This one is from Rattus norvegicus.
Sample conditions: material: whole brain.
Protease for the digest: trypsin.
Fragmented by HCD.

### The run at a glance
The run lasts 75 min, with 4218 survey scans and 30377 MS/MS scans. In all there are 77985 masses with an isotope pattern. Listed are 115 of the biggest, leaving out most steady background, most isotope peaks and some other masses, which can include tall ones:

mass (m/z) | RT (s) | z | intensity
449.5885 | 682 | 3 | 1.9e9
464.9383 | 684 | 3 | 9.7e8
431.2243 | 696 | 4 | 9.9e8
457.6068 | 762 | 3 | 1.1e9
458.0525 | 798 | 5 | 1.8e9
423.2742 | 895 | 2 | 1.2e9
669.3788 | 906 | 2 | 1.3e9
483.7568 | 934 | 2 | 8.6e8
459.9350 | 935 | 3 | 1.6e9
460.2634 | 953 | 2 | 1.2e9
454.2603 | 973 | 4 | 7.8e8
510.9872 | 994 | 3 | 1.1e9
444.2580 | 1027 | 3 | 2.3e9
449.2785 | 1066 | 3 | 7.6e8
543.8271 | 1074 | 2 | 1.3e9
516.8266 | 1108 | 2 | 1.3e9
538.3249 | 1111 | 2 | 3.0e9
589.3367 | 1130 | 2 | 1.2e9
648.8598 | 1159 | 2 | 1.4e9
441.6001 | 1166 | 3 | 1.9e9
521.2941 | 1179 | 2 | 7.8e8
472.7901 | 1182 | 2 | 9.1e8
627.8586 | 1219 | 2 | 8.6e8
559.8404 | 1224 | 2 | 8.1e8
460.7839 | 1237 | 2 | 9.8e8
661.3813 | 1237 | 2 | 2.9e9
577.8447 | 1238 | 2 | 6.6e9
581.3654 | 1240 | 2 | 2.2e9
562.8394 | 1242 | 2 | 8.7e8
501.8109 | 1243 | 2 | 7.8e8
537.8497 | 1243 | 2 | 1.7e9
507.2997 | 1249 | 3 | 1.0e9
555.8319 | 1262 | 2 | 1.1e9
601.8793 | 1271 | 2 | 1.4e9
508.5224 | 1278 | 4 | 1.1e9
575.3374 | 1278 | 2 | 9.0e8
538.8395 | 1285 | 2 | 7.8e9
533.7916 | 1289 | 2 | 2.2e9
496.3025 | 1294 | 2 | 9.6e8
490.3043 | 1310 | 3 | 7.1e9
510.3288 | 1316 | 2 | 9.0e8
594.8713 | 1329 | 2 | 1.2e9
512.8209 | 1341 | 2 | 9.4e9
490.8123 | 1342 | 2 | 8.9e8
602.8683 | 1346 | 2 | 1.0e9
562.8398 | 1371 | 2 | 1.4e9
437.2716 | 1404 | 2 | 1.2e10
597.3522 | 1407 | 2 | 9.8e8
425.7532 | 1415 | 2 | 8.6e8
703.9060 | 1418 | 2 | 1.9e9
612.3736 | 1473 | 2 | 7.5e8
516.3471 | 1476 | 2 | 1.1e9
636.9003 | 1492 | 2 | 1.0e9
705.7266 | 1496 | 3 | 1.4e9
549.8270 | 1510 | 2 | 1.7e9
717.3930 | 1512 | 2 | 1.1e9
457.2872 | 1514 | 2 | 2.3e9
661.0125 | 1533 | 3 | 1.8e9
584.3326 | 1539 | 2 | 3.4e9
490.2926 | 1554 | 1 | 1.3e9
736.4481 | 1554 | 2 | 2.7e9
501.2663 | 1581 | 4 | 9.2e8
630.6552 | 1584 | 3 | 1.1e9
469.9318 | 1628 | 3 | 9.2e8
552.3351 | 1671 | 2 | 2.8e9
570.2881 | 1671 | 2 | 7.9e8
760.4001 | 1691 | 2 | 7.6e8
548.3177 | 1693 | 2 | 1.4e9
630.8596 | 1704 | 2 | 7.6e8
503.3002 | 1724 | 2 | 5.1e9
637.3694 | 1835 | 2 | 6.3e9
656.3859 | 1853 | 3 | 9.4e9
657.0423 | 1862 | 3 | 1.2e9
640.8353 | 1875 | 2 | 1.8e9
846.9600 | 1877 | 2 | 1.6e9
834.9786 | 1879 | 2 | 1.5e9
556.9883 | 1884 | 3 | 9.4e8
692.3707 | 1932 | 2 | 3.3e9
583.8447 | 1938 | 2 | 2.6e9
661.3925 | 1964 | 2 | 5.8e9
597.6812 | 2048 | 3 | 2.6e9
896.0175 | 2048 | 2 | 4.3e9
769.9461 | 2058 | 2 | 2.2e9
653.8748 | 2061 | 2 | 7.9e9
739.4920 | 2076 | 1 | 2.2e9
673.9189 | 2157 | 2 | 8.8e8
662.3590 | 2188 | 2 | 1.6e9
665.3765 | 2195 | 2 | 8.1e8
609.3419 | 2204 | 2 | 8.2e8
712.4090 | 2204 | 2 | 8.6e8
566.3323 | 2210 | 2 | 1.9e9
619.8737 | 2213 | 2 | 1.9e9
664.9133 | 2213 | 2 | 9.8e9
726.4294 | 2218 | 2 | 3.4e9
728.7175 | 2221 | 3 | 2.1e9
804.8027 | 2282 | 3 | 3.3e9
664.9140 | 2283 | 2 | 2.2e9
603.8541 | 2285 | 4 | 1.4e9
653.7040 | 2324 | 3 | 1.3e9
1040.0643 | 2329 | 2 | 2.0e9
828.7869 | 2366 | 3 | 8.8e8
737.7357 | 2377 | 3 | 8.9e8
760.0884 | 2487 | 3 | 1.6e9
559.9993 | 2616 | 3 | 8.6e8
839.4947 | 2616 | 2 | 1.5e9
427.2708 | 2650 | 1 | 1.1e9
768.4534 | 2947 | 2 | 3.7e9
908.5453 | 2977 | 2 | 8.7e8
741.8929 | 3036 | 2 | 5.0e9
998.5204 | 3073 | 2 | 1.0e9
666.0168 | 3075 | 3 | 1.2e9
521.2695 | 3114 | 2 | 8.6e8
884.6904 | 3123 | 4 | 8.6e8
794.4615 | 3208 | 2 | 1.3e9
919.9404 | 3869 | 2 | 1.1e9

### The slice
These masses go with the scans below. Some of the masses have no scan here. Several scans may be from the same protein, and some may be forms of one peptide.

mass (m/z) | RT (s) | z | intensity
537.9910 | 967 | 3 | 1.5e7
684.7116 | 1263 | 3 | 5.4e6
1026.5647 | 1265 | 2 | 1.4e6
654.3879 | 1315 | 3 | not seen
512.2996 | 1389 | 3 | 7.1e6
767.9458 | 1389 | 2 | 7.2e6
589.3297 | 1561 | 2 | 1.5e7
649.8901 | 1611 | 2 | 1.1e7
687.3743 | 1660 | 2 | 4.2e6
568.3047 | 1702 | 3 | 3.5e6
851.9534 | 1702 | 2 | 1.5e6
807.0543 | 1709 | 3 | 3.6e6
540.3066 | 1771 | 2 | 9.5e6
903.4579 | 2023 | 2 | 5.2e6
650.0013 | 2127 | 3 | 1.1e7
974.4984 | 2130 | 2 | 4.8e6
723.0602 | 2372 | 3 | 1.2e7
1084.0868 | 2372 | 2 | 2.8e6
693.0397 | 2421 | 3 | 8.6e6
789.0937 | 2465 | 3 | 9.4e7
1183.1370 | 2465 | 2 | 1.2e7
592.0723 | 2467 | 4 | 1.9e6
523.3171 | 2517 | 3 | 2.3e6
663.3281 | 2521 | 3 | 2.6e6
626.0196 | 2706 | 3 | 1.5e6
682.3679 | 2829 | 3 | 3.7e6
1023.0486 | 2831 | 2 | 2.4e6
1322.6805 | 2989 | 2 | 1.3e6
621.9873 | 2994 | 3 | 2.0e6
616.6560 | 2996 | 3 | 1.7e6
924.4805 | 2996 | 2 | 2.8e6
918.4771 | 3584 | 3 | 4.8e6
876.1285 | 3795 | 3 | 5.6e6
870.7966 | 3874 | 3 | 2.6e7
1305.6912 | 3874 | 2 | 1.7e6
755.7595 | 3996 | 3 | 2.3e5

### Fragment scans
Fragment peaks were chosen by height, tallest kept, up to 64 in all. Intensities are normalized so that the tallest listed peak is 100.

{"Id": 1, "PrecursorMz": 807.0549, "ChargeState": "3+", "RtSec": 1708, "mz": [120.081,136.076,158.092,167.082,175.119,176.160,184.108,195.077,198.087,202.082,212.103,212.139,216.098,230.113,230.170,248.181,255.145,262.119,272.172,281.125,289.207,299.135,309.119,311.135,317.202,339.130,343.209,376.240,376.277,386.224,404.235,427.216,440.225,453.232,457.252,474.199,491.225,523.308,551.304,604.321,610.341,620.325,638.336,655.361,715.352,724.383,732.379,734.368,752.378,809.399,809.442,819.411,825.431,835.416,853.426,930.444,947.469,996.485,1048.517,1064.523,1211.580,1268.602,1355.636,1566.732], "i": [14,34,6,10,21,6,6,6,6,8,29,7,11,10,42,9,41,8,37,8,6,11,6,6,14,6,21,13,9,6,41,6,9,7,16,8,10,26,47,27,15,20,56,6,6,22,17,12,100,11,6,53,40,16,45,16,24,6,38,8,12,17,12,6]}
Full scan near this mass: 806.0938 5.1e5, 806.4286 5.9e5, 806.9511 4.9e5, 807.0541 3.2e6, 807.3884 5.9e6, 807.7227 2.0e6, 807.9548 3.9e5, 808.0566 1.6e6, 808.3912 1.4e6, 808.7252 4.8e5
Annotation:
752.378 b5
638.336 b4
819.411 y7
551.304 b3
853.426 b6
230.170 tag ion
255.145 y2-NH3
404.235 b2
825.431 a6
1048.517 y9
272.172 y2
136.076 imm(Y)
212.103 internal-PN
604.321 y5
523.308 a3
947.469 y8
724.383 a5
175.119 y1
343.209 y3
620.325 b4-H2O
1268.602 y11
732.379 y6
457.252 y4
835.416 b6-H2O
930.444 y8-NH3
610.341 a4
317.202 b1
120.081 imm(F)
376.240 a2
1211.580 y10
734.368 b5-H2O
1355.636 y12
216.098 internal-NT
299.135 internal-PNS
230.113 internal-TQ
491.225 internal-QSQF
440.225 y4-NH3
281.125 internal-PNS-H2O
202.082 internal-SN
1064.523 b8
262.119 internal-FN
715.352 y6-NH3
184.108 internal-PN-CO
289.207 a1
386.224 b2-H2O
1566.732 y14
158.092 y1-NH3
198.087 internal-NT-H2O
Proposed peptides:
* (tmt)-SSFSNTPNSGYTQSQFNAPR	secure

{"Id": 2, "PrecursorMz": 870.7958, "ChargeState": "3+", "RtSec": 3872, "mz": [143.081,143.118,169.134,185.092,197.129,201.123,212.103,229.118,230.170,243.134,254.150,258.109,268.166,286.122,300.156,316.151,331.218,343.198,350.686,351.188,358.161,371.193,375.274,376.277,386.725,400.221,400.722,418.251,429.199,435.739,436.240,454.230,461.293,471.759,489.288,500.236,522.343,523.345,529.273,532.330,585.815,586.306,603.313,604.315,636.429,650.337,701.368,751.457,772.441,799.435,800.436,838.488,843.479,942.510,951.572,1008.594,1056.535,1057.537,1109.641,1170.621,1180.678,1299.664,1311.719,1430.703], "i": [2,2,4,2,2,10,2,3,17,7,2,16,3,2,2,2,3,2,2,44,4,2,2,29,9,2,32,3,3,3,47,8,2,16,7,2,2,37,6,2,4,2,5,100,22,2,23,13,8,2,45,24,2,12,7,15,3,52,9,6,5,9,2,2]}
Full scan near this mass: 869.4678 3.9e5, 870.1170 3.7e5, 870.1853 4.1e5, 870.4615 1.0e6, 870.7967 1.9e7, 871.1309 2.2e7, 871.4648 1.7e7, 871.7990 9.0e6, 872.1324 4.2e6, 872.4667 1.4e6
Annotation:
604.315 b4
1057.537 b9
800.436 b6
523.345 y2
376.277 y1
838.488 y5
701.368 b5
636.429 y3
230.170 tag ion
258.109 internal-AAD
1008.594 y7
751.457 y4
942.510 b8
201.123 internal-LS
1109.641 y8
1299.664 b11
772.441 a6
454.230 internal-PVAAD
489.288 b3
951.572 y6
243.134 internal-LE
1170.621 b10
1180.678 y9
358.161 internal-DLE
169.134 internal-PV-CO
229.118 internal-DL
418.251 b2
331.218 b1
268.166 internal-PVA
429.199 internal-ADLE
143.081 internal-AA
586.306 b4-H2O
1311.719 y10
300.156 internal-ADL
461.293 a3
343.198 internal-ATGL
316.151 internal-LSD
197.129 internal-PV
1430.703 b12
371.193 internal-AADL
Proposed peptides:
* (tmt)-TSADPVAADLEMATGLSDIFK(tmt)	secure

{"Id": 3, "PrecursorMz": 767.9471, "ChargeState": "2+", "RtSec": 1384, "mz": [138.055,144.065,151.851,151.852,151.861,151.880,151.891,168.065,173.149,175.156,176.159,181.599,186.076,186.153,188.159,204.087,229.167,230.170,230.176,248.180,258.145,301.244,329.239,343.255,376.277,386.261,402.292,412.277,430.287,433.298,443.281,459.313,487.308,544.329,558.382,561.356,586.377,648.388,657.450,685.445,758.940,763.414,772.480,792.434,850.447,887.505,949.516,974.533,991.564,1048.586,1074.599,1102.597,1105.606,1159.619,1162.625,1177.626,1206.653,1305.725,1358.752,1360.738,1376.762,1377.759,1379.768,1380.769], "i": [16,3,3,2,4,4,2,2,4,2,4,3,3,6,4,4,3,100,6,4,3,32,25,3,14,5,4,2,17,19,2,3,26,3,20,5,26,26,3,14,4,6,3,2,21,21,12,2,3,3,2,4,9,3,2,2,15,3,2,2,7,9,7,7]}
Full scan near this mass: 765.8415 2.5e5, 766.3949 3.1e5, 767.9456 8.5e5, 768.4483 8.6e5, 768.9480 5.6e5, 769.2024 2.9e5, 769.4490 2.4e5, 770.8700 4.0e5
Annotation:
230.170 tag ion
301.244 a1
586.377 b4
487.308 b3
648.388 y4
329.239 b1
887.505 b7
850.447 y6
558.382 a4
433.298 y2
430.287 b2
1206.653 y10
376.277 y1
685.445 b5
949.516 y7
1105.606 y9
763.414 y5
561.356 y3
402.292 a2
1102.597 b9
758.940 prec-H2O²⁺
1048.586 y8
772.480 b6
459.313 a3
544.329 y3-NH3
1159.619 b10
258.145 internal-TGV
657.450 a5
974.533 b8
1074.599 a9
412.277 b2-H2O
Proposed peptides:
* (tmt)-VTGVVSDSQGK(tmt)	secure

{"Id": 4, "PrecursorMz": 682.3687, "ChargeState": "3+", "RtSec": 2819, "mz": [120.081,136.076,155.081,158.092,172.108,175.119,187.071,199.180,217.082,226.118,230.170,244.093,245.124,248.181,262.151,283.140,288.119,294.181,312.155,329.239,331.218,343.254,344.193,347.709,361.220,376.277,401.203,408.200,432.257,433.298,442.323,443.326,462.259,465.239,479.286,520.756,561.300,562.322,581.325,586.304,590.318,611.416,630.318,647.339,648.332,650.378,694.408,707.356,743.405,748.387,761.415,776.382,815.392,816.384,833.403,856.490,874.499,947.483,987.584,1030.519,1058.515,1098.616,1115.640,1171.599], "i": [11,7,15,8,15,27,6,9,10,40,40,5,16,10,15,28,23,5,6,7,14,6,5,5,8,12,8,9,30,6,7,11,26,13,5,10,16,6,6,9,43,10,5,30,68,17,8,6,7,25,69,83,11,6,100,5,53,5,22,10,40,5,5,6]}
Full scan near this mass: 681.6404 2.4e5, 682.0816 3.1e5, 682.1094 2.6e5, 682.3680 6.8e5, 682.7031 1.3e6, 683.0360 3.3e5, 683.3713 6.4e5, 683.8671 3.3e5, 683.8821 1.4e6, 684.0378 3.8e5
Annotation:
833.403 b6
776.382 b5
761.415 y7
648.332 y6
874.499 y8
590.318 b3
1058.515 b8
226.118 internal-PQ
230.170 tag ion
647.339 b4
432.257 y4
283.140 internal-GPQ
175.119 y1
462.259 b2
748.387 a5
288.119 internal-SEA
987.584 y9
561.300 y5
245.124 y2-NH3
172.108 y3-H2O²⁺
262.151 y2
155.081 internal-GP
331.218 b1
815.392 b6-H2O
217.082 internal-SE
1030.519 a8
401.203 internal-LSEA
361.220 y3
158.092 y1-NH3
743.405 y7-H2O
1171.599 b9
562.322 a3
816.384 b6-NH3
187.071 internal-GE
1098.616 y10-NH3
630.318 b4-NH3
856.490 y8-H2O
344.193 y3-NH3
244.093 internal-GEG
1115.640 y10
Proposed peptides:
* (tmt)-TMQGEGPQLLLSEAVSR	secure

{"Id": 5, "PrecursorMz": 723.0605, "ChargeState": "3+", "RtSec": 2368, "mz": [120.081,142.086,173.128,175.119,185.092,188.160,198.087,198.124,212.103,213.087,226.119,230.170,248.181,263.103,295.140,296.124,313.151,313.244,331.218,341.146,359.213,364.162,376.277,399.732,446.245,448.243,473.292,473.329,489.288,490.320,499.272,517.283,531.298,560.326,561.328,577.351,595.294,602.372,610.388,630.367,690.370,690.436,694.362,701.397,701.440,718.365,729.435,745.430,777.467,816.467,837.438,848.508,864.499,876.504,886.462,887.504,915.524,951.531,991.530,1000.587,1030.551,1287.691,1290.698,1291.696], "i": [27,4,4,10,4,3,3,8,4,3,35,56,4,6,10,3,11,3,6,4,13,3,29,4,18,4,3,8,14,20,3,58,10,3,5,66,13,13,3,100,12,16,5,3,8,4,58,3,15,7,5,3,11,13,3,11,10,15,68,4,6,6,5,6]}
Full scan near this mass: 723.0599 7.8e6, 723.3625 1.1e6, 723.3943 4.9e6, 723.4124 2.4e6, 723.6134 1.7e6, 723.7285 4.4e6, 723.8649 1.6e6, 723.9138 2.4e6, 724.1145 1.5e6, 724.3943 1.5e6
Annotation:
630.367 b4
991.530 b7
577.351 y3
517.283 b3
729.435 b5
230.170 tag ion
226.119 internal-PQ
376.277 y1
120.081 imm(F)
490.320 y2
446.245 b2
690.436 y4
777.467 y5
951.531 y7
489.288 a3
876.504 b6
602.372 a4
359.213 b1
313.151 internal-PQS
864.499 y6
295.140 internal-PQS-H2O
531.298 y8-H2O²⁺
701.440 a5
198.124 internal-PQ-CO
331.218 a1
263.103 internal-FD
185.092 internal-DP-CO
341.146 internal-DPQ
499.272 b3-H2O
213.087 internal-DP
473.292 y2-NH3
560.326 y3-NH3
848.508 a6
Proposed peptides:
* (tmt)-ESALVFDPQSSSISNK(tmt)	secure

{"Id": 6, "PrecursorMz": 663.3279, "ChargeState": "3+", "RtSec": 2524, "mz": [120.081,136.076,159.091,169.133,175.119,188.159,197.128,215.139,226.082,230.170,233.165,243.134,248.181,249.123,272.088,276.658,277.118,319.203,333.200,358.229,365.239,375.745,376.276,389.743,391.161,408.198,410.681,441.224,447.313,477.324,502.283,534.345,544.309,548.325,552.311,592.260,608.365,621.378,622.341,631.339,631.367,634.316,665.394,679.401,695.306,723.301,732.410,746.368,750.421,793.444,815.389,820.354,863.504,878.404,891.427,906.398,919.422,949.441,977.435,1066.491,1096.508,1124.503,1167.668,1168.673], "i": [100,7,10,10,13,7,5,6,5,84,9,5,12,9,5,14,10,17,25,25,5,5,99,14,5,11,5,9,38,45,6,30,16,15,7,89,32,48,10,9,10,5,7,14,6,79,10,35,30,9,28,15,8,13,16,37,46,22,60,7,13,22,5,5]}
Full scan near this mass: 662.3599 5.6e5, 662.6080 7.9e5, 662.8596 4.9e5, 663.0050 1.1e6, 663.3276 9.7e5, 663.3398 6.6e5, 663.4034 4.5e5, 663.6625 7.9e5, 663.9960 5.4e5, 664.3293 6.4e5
Annotation:
120.081 imm(F)
376.276 y1
592.260 b3
230.170 tag ion
723.301 b4
919.422 b6
477.324 y2
608.365 y3
891.427 a6
820.354 b5
679.401 y4
793.444 y5
1066.491 b7
695.306 a4
391.161 internal-FEN
Proposed peptides:
* (tmt)-SC(cam)DMPVFENAMTK(tmt)	secure

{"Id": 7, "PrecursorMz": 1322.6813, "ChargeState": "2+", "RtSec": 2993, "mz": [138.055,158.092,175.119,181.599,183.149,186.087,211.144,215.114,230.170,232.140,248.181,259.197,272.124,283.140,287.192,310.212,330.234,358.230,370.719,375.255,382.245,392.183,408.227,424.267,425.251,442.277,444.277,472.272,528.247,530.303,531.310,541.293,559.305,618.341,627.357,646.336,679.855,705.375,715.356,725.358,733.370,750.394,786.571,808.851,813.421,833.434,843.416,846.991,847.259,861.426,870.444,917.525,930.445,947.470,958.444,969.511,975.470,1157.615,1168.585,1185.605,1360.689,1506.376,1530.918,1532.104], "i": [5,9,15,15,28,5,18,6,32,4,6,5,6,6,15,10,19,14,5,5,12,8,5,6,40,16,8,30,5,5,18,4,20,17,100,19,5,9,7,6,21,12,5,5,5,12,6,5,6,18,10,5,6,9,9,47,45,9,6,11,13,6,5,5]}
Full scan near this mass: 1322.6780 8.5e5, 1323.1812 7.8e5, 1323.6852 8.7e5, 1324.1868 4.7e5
Annotation:
627.357 y6
969.511 y10
975.470 b8
425.251 y4-NH3
230.170 tag ion
472.272 b3
183.149 internal-PL-CO
733.370 b6
559.305 b4
330.234 a2
646.336 b5
861.426 b7
211.144 internal-PL
531.310 a4
618.341 a5
442.277 y4
175.119 y1
287.192 b1
358.230 b2
1360.689 y13
833.434 a7
1185.605 b10
310.212 internal-PLV
870.444 y9
158.092 y1-NH3
947.470 a8
1157.615 a10
705.375 a6
958.444 b8-NH3
392.183 internal-YLD
444.277 a3
715.356 b6-H2O
272.124 internal-DVG
843.416 b7-H2O
1168.585 b10-NH3
283.140 internal-GQP
424.267 y4-H2O
725.358 y7-NH3
215.114 y2-NH3
259.197 a1
813.421 y8
186.087 internal-AN
541.293 b4-H2O
232.140 y2
Proposed peptides:
* (tmt)-GANSSSQNPLVYLDVGADGQPLGR	secure

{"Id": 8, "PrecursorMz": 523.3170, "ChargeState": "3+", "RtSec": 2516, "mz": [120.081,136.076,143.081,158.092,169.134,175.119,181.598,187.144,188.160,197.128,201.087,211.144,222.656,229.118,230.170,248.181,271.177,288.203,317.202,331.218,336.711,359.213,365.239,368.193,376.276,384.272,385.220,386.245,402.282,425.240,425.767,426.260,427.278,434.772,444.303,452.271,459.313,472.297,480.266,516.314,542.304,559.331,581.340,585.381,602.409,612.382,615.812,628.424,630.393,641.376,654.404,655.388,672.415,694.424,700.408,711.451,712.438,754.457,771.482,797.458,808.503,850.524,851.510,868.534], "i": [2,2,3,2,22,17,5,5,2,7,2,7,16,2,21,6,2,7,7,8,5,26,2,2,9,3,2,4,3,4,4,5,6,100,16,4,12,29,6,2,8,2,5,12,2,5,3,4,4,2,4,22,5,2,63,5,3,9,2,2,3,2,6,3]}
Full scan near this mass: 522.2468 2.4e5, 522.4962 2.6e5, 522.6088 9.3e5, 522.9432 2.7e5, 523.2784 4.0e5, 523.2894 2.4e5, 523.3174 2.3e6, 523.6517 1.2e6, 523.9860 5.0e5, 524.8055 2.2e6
Annotation:
434.772 y7²⁺
700.408 b4
472.297 b2
359.213 b1
169.134 internal-PV-CO
655.388 y5-NH3
230.170 tag ion
175.119 y1
222.656 y3²⁺
444.303 y3
585.381 b3
754.457 y6-NH3
331.218 a1
542.304 y4-NH3
197.128 internal-PV
288.203 y2
851.510 y7-NH3
427.278 y3-NH3
581.340 internal-PVLDR
426.260 y7-NH3²⁺
672.415 y5
336.711 y5²⁺
425.767 y7-H2O²⁺
386.245 y6²⁺
654.404 y5-H2O
425.240 internal-IDPV
868.534 y7
850.524 y7-H2O
771.482 y6
158.092 y1-NH3
559.331 y4
229.118 internal-ID
694.424 internal-PVLDRI
797.458 b5
271.177 y2-NH3
385.220 internal-LDR
Proposed peptides:
* (tmt)-EIIDPVLDRIR	secure

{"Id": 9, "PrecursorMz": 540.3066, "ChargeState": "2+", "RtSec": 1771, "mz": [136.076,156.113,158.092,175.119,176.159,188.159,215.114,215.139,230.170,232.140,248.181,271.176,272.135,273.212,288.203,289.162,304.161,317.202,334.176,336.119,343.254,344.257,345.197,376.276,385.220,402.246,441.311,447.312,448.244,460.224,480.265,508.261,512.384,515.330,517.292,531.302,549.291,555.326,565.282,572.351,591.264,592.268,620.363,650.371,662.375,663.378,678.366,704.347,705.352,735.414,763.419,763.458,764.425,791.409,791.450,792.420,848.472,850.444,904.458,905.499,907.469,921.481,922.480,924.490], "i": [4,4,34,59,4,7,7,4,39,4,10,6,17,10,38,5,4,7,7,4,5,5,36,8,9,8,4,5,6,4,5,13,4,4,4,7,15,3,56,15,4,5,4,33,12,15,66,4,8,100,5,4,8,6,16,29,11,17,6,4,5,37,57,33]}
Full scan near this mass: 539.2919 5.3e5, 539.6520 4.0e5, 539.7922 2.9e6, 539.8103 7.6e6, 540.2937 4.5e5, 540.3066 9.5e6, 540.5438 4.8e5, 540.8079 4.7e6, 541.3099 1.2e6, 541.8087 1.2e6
Annotation:
735.414 y7
678.366 b4
175.119 y1
565.282 b3
230.170 tag ion
345.197 b1
158.092 y1-NH3
650.371 a4
272.135 y3-NH3
791.450 b5
572.351 y6
508.261 b2
848.472 b6
385.220 y4-NH3
402.246 y4
334.176 internal-YGL
215.114 y2-NH3
317.202 a1
531.302 prec-H2O²⁺
480.265 a2
289.162 y3
136.076 imm(Y)
905.499 b7
763.458 a5
515.330 y5
232.140 y2
555.326 y6-NH3
Proposed peptides:
* (tmt)-DYGLLGGR	secure

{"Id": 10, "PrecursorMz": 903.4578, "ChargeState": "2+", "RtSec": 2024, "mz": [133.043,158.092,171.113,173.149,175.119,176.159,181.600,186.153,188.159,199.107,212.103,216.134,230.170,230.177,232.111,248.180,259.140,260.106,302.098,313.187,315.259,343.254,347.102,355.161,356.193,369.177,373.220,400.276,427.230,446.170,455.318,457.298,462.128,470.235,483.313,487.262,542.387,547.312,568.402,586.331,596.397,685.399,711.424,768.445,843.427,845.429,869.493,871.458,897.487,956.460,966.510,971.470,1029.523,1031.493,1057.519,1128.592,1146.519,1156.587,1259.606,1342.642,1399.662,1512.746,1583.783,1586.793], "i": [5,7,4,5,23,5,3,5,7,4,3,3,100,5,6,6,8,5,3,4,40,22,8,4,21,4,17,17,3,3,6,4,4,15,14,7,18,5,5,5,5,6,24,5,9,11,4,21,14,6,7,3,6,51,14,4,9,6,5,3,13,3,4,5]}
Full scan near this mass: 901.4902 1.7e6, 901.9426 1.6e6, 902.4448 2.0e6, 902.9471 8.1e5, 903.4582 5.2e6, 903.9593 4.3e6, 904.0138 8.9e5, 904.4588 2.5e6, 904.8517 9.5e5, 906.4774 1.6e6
Annotation:
230.170 tag ion
1031.493 y9
315.259 a1
711.424 b5-CH4SO
175.119 y1
343.254 b1
356.193 y3-NH3
871.458 prec-CH4SO²⁺
400.276 b2
373.220 y3
470.235 y4-NH3
1057.519 b8-CH4SO
483.313 b3-CH4SO
897.487 b7-CH4SO
1399.662 y13-CH4SO
845.429 y7
1146.519 y10
259.140 y2-NH3
347.102 internal-GEC(cam)
487.262 y4
158.092 y1-NH3
956.460 y8-H2O
685.399 y6
232.111 internal-C(cam)V-CO
1156.587 b9-CH4SO
768.445 b6-CH4SO
586.331 y5
547.312 b3
596.397 b4-CH4SO
133.043 imm(C(cam))
260.106 internal-C(cam)V
1259.606 y11
199.107 internal-PT
313.187 internal-VVN
462.128 internal-DGEC(cam)
171.113 internal-PT-CO
446.170 internal-GEC(cam)V
302.098 internal-DGE
1512.746 b12-H2O
1342.642 y12-CH4SO
212.103 internal-NP
Proposed peptides:
* (tmt)-IGM(ox)IDGEC(cam)VVNPTR	secure

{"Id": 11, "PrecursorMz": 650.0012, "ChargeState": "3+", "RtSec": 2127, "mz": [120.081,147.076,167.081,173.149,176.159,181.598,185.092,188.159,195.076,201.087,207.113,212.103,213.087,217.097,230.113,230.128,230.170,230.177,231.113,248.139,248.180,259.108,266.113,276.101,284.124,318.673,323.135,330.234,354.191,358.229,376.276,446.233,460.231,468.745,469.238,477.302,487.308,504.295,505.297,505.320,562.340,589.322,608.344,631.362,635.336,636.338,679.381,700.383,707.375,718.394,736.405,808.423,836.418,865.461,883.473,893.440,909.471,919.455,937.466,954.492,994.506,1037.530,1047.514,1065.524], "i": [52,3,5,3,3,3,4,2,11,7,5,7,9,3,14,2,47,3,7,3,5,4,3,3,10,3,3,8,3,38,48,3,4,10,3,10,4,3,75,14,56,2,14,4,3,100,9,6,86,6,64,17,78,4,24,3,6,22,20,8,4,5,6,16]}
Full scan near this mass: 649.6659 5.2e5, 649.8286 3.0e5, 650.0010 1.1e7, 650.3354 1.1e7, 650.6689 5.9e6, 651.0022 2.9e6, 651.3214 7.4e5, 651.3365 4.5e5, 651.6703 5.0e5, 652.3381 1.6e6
Annotation:
636.338 b3
707.375 b4
836.418 b5
505.297 b2
736.405 y5
562.340 y3
120.081 imm(F)
376.276 y1
230.170 tag ion
358.229 b1
883.473 y6
919.455 b6-H2O
937.466 b6
808.423 a5
1065.524 b7
608.344 a3
505.320 y2
230.113 internal-TQ
477.302 a2
679.381 a4
330.234 a1
212.103 internal-TQ-H2O
201.087 internal-AE
909.471 a6
1047.514 b7-H2O
718.394 y5-H2O
1037.530 a7
631.362 y4-H2O
865.461 y6-H2O
487.308 y2-H2O
994.506 y7-NH3
Proposed peptides:
* (tmt)-QFMAETQFSSGEK(tmt)	secure

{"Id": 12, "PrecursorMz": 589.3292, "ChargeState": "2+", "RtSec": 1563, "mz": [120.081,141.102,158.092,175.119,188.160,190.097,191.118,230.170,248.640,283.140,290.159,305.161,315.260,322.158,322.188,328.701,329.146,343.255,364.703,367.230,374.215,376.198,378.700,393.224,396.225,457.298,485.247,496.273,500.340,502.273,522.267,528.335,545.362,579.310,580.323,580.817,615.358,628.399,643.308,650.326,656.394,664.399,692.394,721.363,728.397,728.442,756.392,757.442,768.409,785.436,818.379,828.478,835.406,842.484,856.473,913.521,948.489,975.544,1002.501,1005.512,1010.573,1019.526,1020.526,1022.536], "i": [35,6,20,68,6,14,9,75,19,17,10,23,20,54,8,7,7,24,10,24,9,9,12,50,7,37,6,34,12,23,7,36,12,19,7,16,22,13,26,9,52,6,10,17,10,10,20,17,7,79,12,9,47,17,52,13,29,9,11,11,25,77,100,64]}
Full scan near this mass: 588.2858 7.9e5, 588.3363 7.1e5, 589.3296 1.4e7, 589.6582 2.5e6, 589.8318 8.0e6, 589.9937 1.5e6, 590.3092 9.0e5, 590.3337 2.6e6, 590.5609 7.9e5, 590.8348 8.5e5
Annotation:
785.436 b5
230.170 tag ion
175.119 y1
656.394 b4
856.473 b6
393.224 y3
835.406 y7
457.298 b2
528.335 b3
120.081 imm(F)
343.255 b1
305.161 y2-NH3
315.260 a1
158.092 y1-NH3
721.363 y6
757.442 a5
580.817 prec-NH3²⁺
628.399 a4
818.379 y7-NH3
500.340 a3
650.326 y5
376.198 y3-NH3
828.478 a6
322.188 y2
329.146 internal-AQE
522.267 y4
580.323 prec-H2O²⁺
768.409 b5-NH3
Proposed peptides:
* (tmt)-LNAQEAFR	secure

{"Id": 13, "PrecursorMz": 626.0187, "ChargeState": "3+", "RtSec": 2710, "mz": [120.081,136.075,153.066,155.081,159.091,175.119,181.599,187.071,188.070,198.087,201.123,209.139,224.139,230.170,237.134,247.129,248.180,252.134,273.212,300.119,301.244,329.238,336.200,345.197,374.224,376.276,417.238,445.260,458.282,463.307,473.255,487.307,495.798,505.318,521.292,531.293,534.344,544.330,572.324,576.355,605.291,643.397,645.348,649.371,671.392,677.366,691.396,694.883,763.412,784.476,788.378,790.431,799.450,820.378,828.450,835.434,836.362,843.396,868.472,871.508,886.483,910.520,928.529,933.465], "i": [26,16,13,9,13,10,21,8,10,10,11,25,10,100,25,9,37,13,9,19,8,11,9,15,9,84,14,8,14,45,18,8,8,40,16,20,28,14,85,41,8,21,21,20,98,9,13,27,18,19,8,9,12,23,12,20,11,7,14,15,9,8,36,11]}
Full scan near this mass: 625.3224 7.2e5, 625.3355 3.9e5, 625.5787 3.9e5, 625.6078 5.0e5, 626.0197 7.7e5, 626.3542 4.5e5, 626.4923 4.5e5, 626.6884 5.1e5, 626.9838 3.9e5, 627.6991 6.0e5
Annotation:
230.170 tag ion
671.392 b4
572.324 b3
376.276 y1
463.307 y2
928.529 b7
534.344 y3
643.397 a4
835.434 y6
649.371 y4
784.476 b5
871.508 b6
458.282 b2
544.330 a3
329.238 b1
301.244 a1
910.520 b7-H2O
Proposed peptides:
* (tmt)-VENVLSGLGEDASK(tmt)	secure

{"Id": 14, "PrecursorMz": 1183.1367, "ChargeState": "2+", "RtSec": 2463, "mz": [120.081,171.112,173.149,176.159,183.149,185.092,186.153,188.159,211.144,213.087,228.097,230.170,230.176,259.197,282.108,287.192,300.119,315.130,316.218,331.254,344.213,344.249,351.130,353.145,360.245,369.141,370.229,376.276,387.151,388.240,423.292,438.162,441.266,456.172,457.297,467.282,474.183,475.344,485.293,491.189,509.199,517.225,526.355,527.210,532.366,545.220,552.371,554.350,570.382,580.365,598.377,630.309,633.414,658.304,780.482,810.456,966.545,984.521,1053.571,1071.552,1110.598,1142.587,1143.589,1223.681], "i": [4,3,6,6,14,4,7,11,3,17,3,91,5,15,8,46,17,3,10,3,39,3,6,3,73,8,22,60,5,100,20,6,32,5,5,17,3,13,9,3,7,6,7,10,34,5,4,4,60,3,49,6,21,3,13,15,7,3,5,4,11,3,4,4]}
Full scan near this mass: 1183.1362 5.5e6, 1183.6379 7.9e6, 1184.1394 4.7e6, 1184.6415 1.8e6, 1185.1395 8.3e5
Annotation:
388.240 b2
230.170 tag ion
360.245 a2
570.382 a4
376.276 y1
598.377 b4
287.192 b1
532.366 y3
370.229 b2-H2O
633.414 y4
467.282 b3-H2O
213.087 internal-PD
300.119 internal-PDS
810.456 b6
259.197 a1
183.149 internal-PI-CO
780.482 y5
475.344 y2
1110.598 y9
485.293 b3
282.108 internal-PDS-H2O
966.545 y7
545.220 internal-PDSSSA
1053.571 y8
457.297 a3
387.151 internal-PDSS
120.081 imm(F)
1223.681 y10
1143.589 b10 M+1
1071.552 b9
185.092 internal-PD-CO
1142.587 b10
211.144 internal-PI
984.521 b8
580.365 b4-H2O
171.112 internal-LG
474.183 internal-PDSSS
Proposed peptides:
* (tmt)-GTPIPDSSSALGSGEFTGVK(tmt)	secure

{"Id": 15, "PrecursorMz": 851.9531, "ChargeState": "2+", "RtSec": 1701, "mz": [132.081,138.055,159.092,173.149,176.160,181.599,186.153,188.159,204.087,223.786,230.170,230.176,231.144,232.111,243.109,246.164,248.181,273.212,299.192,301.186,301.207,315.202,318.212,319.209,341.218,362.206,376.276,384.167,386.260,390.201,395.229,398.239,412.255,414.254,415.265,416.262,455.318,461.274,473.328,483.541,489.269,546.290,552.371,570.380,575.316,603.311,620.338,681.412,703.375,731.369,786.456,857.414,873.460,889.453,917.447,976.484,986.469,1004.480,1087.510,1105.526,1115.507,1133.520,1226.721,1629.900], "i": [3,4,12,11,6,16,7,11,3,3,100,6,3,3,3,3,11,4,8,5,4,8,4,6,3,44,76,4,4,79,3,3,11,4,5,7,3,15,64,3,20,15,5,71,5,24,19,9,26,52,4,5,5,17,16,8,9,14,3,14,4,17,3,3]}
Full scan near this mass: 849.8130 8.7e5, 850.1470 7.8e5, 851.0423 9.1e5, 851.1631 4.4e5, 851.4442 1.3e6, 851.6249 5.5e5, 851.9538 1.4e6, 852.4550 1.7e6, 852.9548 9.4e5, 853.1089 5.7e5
Annotation:
230.170 tag ion
390.201 b1
376.276 y1
570.380 y3
473.328 y2
731.369 b5
362.206 a1
703.375 a5
603.311 b4
489.269 b2
889.453 a6
1133.520 b8
917.447 b6
546.290 b3
461.274 a2
1004.480 b7
1105.526 a8
159.092 imm(W)
681.412 y4-H2O
986.469 b7-H2O
976.484 a7
575.316 a4
552.371 y3-H2O
786.456 y5
1115.507 b8-H2O
455.318 y2-H2O
243.109 internal-GGQ
Proposed peptides:
* (tmt)-C(cam)VGGQWSEPPK(tmt)	secure

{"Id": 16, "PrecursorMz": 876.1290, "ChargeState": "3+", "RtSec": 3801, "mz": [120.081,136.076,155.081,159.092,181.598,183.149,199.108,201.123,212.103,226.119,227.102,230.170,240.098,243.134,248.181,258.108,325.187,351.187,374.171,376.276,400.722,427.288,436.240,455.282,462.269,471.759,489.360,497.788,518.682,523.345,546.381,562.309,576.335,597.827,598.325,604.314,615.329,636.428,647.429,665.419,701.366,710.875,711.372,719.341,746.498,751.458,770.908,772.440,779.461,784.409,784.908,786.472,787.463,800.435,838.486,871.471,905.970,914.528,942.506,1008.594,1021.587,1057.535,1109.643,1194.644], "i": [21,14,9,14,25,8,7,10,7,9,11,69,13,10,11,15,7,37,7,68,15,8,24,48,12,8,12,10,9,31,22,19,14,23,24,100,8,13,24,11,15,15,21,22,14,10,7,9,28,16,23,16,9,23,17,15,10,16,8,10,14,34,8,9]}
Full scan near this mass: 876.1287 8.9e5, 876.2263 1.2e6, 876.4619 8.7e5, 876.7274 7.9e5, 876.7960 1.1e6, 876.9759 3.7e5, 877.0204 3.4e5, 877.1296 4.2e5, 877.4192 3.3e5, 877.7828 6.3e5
Relative to scan 2, the neutral mass is about 16.00 Da heavier. Shared peaks include scan 2's b9, y1, y2, y3, y4, y5, y7 and y8.
Annotation:
604.314 b4
230.170 tag ion
376.276 y1
1057.535 b9
523.345 y2
800.435 b6
120.081 imm(F)
838.486 y5
701.366 b5
258.108 internal-AAD
871.471 b7
636.428 y3
751.458 y4
1008.594 y7
772.440 a6
1109.643 y8
942.506 b8
Proposed peptides:
* (tmt)-TSADPVAADLEM(ox)ATGLSDIFK(tmt)	secure

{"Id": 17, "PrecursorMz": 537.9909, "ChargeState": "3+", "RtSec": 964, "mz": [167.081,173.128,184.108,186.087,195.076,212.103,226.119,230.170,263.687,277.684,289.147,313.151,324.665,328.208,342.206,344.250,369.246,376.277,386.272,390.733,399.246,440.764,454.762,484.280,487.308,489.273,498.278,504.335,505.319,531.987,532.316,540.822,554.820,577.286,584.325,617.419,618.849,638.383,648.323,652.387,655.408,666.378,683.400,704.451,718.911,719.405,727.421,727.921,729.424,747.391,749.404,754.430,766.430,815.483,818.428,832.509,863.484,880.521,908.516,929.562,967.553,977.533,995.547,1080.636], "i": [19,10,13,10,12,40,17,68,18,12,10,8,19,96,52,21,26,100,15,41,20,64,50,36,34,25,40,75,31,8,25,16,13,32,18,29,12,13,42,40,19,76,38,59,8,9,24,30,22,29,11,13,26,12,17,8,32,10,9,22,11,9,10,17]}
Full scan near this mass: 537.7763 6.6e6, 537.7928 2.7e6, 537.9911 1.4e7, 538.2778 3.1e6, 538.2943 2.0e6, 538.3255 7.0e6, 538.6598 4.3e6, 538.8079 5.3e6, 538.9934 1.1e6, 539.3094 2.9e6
Annotation:
376.277 y1
666.378 b4-NH3
504.335 y2
230.170 tag ion
704.451 y4
342.206 b4²⁺
454.762 b6²⁺
390.733 b5²⁺
498.278 b7²⁺
683.400 b4
487.308 y2-NH3
617.419 y3
532.316 prec-NH3³⁺
489.273 b7-H2O²⁺
929.562 y6
655.408 a4
226.119 internal-PQ
386.272 b1
554.820 b8²⁺
815.483 y5-NH3
277.684 b3²⁺
618.849 b9²⁺
967.553 a7
995.547 b7
880.521 a6
908.516 b6
977.533 b7-H2O
832.509 y5
313.151 internal-PQS
531.987 prec-H2O³⁺
Proposed peptides:
* (tmt)-RPAEPQSLQK(tmt)	secure

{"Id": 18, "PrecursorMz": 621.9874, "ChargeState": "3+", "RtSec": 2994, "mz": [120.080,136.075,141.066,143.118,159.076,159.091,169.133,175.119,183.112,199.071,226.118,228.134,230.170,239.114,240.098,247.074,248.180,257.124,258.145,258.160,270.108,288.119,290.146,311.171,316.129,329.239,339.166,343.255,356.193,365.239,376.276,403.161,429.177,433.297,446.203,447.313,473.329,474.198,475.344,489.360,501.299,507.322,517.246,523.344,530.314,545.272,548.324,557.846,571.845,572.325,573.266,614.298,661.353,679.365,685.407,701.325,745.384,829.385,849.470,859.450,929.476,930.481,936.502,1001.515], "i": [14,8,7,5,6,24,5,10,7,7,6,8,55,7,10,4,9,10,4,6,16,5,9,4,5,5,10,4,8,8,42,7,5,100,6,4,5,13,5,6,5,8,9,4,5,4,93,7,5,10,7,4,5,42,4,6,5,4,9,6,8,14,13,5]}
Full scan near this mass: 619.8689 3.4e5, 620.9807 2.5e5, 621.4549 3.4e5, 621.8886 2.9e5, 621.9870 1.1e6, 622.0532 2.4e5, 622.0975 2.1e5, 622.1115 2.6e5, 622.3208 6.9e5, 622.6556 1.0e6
Annotation:
230.170 tag ion
159.091 imm(W)
175.119 y1
290.146 y2
859.450 b5
745.384 y6
329.239 b1
Proposed peptides:
* (tmt)-VWTQDM(ox)ILQVDDR	probable

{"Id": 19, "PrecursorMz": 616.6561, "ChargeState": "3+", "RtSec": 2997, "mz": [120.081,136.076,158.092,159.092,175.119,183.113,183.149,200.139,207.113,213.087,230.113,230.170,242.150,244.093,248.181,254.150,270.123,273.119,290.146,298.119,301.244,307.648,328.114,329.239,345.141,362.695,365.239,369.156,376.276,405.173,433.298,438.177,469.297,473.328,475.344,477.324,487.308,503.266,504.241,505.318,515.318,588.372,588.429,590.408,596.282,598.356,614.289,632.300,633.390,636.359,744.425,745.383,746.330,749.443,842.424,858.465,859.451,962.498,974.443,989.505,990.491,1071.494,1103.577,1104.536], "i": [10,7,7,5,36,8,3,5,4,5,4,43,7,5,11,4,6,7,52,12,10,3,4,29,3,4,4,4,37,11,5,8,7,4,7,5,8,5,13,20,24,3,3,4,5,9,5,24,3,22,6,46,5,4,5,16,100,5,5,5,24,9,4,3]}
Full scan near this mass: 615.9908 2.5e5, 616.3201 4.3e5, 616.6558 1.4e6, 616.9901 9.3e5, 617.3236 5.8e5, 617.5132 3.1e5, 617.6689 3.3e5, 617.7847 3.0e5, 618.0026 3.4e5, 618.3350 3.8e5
Against scan 18, this peptide measures about 15.99 Da lighter. Shared peaks include that scan's b1, b5, y1, y2 and y6.
Annotation:
859.451 b5
290.146 y2
745.383 y6
230.170 tag ion
175.119 y1
329.239 b1
515.318 b2
632.300 y5
990.491 b6
858.465 y7
504.241 y4
405.173 y3
301.244 a1
598.356 b3-H2O
242.150 internal-LQ
158.092 y1-NH3
273.119 y2-NH3
744.425 b4
989.505 y8
842.424 b5-NH3
614.289 y5-H2O
159.092 imm(W)
962.498 a6
244.093 internal-QD
1103.577 b7
230.113 internal-TQ
1104.536 y9
345.141 internal-TQD
307.648 y5-H2O²⁺
588.372 a3
Proposed peptides:
* (tmt)-VWTQDMILQVDDR	secure

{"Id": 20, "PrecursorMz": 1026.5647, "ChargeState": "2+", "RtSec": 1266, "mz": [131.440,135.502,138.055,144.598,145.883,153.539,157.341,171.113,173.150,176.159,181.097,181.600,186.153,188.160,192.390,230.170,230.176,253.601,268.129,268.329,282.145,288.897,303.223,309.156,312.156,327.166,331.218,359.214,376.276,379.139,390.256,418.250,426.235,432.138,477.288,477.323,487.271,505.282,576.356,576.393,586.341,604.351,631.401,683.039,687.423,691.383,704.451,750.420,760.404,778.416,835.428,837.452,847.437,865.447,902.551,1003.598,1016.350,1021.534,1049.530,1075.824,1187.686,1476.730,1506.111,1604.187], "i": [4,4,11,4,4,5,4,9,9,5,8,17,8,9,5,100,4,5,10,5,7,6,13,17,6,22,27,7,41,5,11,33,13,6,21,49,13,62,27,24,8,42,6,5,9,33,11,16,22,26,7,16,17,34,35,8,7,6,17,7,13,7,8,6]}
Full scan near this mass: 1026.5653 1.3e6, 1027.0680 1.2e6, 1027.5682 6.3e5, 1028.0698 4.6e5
Annotation:
230.170 tag ion
505.282 b3
477.323 y2
604.351 b4
376.276 y1
902.551 y6
865.447 b7
691.383 b5
418.250 b2
331.218 b1
576.356 a4
778.416 b6
576.393 y3
327.166 internal-PTQ
760.404 b6-H2O
477.288 a3
847.437 b7-H2O
1049.530 b9
309.156 internal-PTQ-H2O
750.420 a6
837.452 a7
487.271 b3-H2O
1187.686 y9
426.235 internal-PTQV
303.223 a1
390.256 a2
704.451 y4
687.423 y4-NH3
586.341 b4-H2O
1003.598 y7
1476.730 b13
1021.534 a9
Proposed peptides:
* (tmt)-TSSVSSSPSTPTQVTK(tmt)	secure

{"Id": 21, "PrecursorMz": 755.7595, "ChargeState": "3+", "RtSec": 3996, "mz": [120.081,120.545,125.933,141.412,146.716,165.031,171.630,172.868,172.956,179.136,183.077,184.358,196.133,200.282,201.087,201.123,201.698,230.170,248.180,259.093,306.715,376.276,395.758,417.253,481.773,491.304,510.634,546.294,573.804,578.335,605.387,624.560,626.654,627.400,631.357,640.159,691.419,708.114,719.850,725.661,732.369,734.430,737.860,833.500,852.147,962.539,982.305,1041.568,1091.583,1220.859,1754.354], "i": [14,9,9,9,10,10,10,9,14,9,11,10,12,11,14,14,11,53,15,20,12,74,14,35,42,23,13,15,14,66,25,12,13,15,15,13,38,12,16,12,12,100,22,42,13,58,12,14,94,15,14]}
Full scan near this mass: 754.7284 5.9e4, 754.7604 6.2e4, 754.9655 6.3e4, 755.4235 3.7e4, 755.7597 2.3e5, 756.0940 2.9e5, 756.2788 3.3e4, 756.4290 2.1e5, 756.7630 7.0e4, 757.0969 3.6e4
Annotation:
734.430 b4
1091.583 b7
376.276 y1
578.335 y3
962.539 b6
230.170 tag ion
833.500 b5
691.419 y4
605.387 b3
491.304 y2
259.093 internal-EE
201.123 internal-LS
201.087 internal-AE
183.077 internal-AE-H2O
Proposed peptides:
* (tmt)-YLVEVEELAEAVLSDK(tmt)	secure

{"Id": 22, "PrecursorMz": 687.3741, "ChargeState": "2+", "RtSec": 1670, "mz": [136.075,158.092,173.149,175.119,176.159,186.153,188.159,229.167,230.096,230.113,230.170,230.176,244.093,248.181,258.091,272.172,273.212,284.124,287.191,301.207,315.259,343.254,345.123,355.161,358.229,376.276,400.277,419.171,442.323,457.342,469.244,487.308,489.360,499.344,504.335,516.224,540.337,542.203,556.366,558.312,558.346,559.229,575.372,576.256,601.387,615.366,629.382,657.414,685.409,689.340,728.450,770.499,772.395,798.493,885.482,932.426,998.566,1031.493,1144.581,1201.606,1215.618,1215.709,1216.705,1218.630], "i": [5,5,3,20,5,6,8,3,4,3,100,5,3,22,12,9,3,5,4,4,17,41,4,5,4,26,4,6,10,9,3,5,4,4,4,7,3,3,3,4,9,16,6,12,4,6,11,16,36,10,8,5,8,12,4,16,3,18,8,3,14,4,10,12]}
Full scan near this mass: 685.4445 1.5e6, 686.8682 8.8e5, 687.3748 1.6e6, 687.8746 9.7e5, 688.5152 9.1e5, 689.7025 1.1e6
Annotation:
230.170 tag ion
343.254 b1
685.409 b5
175.119 y1
1031.493 y10
315.259 a1
932.426 y9
559.229 y5-NH3
657.414 a5
576.256 y5
798.493 b6
689.340 y6
442.323 b2
158.092 y1-NH3
770.499 a6
345.123 internal-PC(cam)S
499.344 b3
244.093 internal-GGE
556.366 b4
Proposed peptides:
* (tmt)-LVGGEIPC(cam)SGR	secure

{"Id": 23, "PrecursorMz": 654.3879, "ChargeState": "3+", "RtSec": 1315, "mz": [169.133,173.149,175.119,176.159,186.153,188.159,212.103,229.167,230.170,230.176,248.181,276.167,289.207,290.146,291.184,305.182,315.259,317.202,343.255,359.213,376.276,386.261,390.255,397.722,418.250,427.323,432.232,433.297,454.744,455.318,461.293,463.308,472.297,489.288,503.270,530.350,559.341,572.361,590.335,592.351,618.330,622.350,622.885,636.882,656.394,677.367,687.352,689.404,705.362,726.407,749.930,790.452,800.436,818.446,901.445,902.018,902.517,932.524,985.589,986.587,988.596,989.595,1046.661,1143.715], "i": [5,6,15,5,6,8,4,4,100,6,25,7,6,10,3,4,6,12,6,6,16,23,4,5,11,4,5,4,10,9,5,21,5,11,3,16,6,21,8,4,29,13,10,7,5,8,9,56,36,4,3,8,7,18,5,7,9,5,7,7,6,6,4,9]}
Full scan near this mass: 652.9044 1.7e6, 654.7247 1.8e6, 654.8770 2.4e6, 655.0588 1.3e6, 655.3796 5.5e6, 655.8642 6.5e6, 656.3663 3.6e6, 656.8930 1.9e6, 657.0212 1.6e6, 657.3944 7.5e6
Annotation:
230.170 tag ion
689.404 y4
705.362 b5
618.330 b4
572.361 y6²⁺
463.308 y2
818.446 b6
376.276 y1
317.202 b1
489.288 b3
418.250 b2
687.352 b5-H2O
1143.715 y6
455.318 internal-PK(tmt)
790.452 a6
590.335 a4
677.367 a5
800.436 b6-H2O
636.882 b8²⁺
289.207 a1
461.293 a3
390.255 a2
427.323 internal-PK(tmt)-CO
592.351 y3
1046.661 y5
749.930 b10²⁺
Proposed peptides:
* (tmt)-STAESLPK(tmt)PESK(tmt)	secure

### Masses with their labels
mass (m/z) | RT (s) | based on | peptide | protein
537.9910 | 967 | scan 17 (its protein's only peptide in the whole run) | (tmt)-RPAEPQSLQK(tmt) | Mctp1 (rests on one peptide)
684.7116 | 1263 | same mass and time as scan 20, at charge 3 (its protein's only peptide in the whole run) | (tmt)-TSSVSSSPSTPTQVTK(tmt) | Prkag2 (rests on one peptide)
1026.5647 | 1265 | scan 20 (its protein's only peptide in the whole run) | (tmt)-TSSVSSSPSTPTQVTK(tmt) | Prkag2 (rests on one peptide)
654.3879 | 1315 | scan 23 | (tmt)-STAESLPK(tmt)PESK(tmt) | Osbp2
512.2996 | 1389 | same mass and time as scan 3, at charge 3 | (tmt)-VTGVVSDSQGK(tmt) | Osbp2
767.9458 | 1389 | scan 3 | (tmt)-VTGVVSDSQGK(tmt) | Osbp2
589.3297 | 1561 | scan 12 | (tmt)-LNAQEAFR | Itgb8
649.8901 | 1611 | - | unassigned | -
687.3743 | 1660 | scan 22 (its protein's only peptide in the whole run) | (tmt)-LVGGEIPC(cam)SGR | Cd163 (rests on one peptide)
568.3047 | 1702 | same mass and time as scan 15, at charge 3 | (tmt)-C(cam)VGGQWSEPPK(tmt) | Cfh
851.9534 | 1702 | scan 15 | (tmt)-C(cam)VGGQWSEPPK(tmt) | Cfh
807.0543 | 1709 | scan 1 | (tmt)-SSFSNTPNSGYTQSQFNAPR | Caprin1
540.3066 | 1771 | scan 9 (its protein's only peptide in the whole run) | (tmt)-DYGLLGGR | Hapln2 (rests on one peptide)
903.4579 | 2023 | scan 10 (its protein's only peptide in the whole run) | (tmt)-IGM(ox)IDGEC(cam)VVNPTR | Pnpt1 (rests on one peptide)
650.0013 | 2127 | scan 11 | (tmt)-QFMAETQFSSGEK(tmt) | Caprin1
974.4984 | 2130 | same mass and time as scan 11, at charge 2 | (tmt)-QFMAETQFSSGEK(tmt) | Caprin1
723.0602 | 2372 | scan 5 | (tmt)-ESALVFDPQSSSISNK(tmt) | Anpep
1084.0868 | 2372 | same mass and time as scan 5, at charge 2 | (tmt)-ESALVFDPQSSSISNK(tmt) | Anpep
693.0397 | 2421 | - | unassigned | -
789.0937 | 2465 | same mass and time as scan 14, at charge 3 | (tmt)-GTPIPDSSSALGSGEFTGVK(tmt) | Eps15l1
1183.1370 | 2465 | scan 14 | (tmt)-GTPIPDSSSALGSGEFTGVK(tmt) | Eps15l1
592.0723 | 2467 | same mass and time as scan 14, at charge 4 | (tmt)-GTPIPDSSSALGSGEFTGVK(tmt) | Eps15l1
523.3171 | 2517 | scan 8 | (tmt)-EIIDPVLDRIR | Tuba4a
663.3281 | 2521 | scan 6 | (tmt)-SC(cam)DMPVFENAMTK(tmt) | Cfh
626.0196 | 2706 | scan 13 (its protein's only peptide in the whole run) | (tmt)-VENVLSGLGEDASK(tmt) | Shroom3 (rests on one peptide)
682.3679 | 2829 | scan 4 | (tmt)-TMQGEGPQLLLSEAVSR | Bag6
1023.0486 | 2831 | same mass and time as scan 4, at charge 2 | (tmt)-TMQGEGPQLLLSEAVSR | Bag6
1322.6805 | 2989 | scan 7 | (tmt)-GANSSSQNPLVYLDVGADGQPLGR | Ppif
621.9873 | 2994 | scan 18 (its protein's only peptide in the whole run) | (tmt)-VWTQDM(ox)ILQVDDR | Eps8 (rests on one peptide)
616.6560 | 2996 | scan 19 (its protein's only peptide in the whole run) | (tmt)-VWTQDMILQVDDR | Eps8 (rests on one peptide)
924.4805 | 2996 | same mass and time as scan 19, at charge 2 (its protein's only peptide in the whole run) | (tmt)-VWTQDMILQVDDR | Eps8 (rests on one peptide)
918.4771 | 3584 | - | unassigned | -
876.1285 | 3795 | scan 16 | (tmt)-TSADPVAADLEM(ox)ATGLSDIFK(tmt) | Ccdc127
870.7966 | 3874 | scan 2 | (tmt)-TSADPVAADLEMATGLSDIFK(tmt) | Ccdc127
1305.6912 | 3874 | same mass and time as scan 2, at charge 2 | (tmt)-TSADPVAADLEMATGLSDIFK(tmt) | Ccdc127
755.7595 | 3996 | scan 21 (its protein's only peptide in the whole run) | (tmt)-YLVEVEELAEAVLSDK(tmt) | Pdrg1 (rests on one peptide)

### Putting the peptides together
- Scans 1 and 11: 2 peptides of Caprin-1 (Caprin1, Q5M9G3). These scans cover residues 296-308 and 639-658 of its 707 residues.
- Scans 3 and 23: 2 peptides of Oxysterol-binding protein (Osbp2, D3ZHG4). These scans cover residues 122-133 and 767-777 of its 947 residues.
- Scans 6 and 15: 2 peptides of Complement factor H (Cfh, Q91YB6). These scans cover residues 508-520 and 979-989 of its 1236 residues.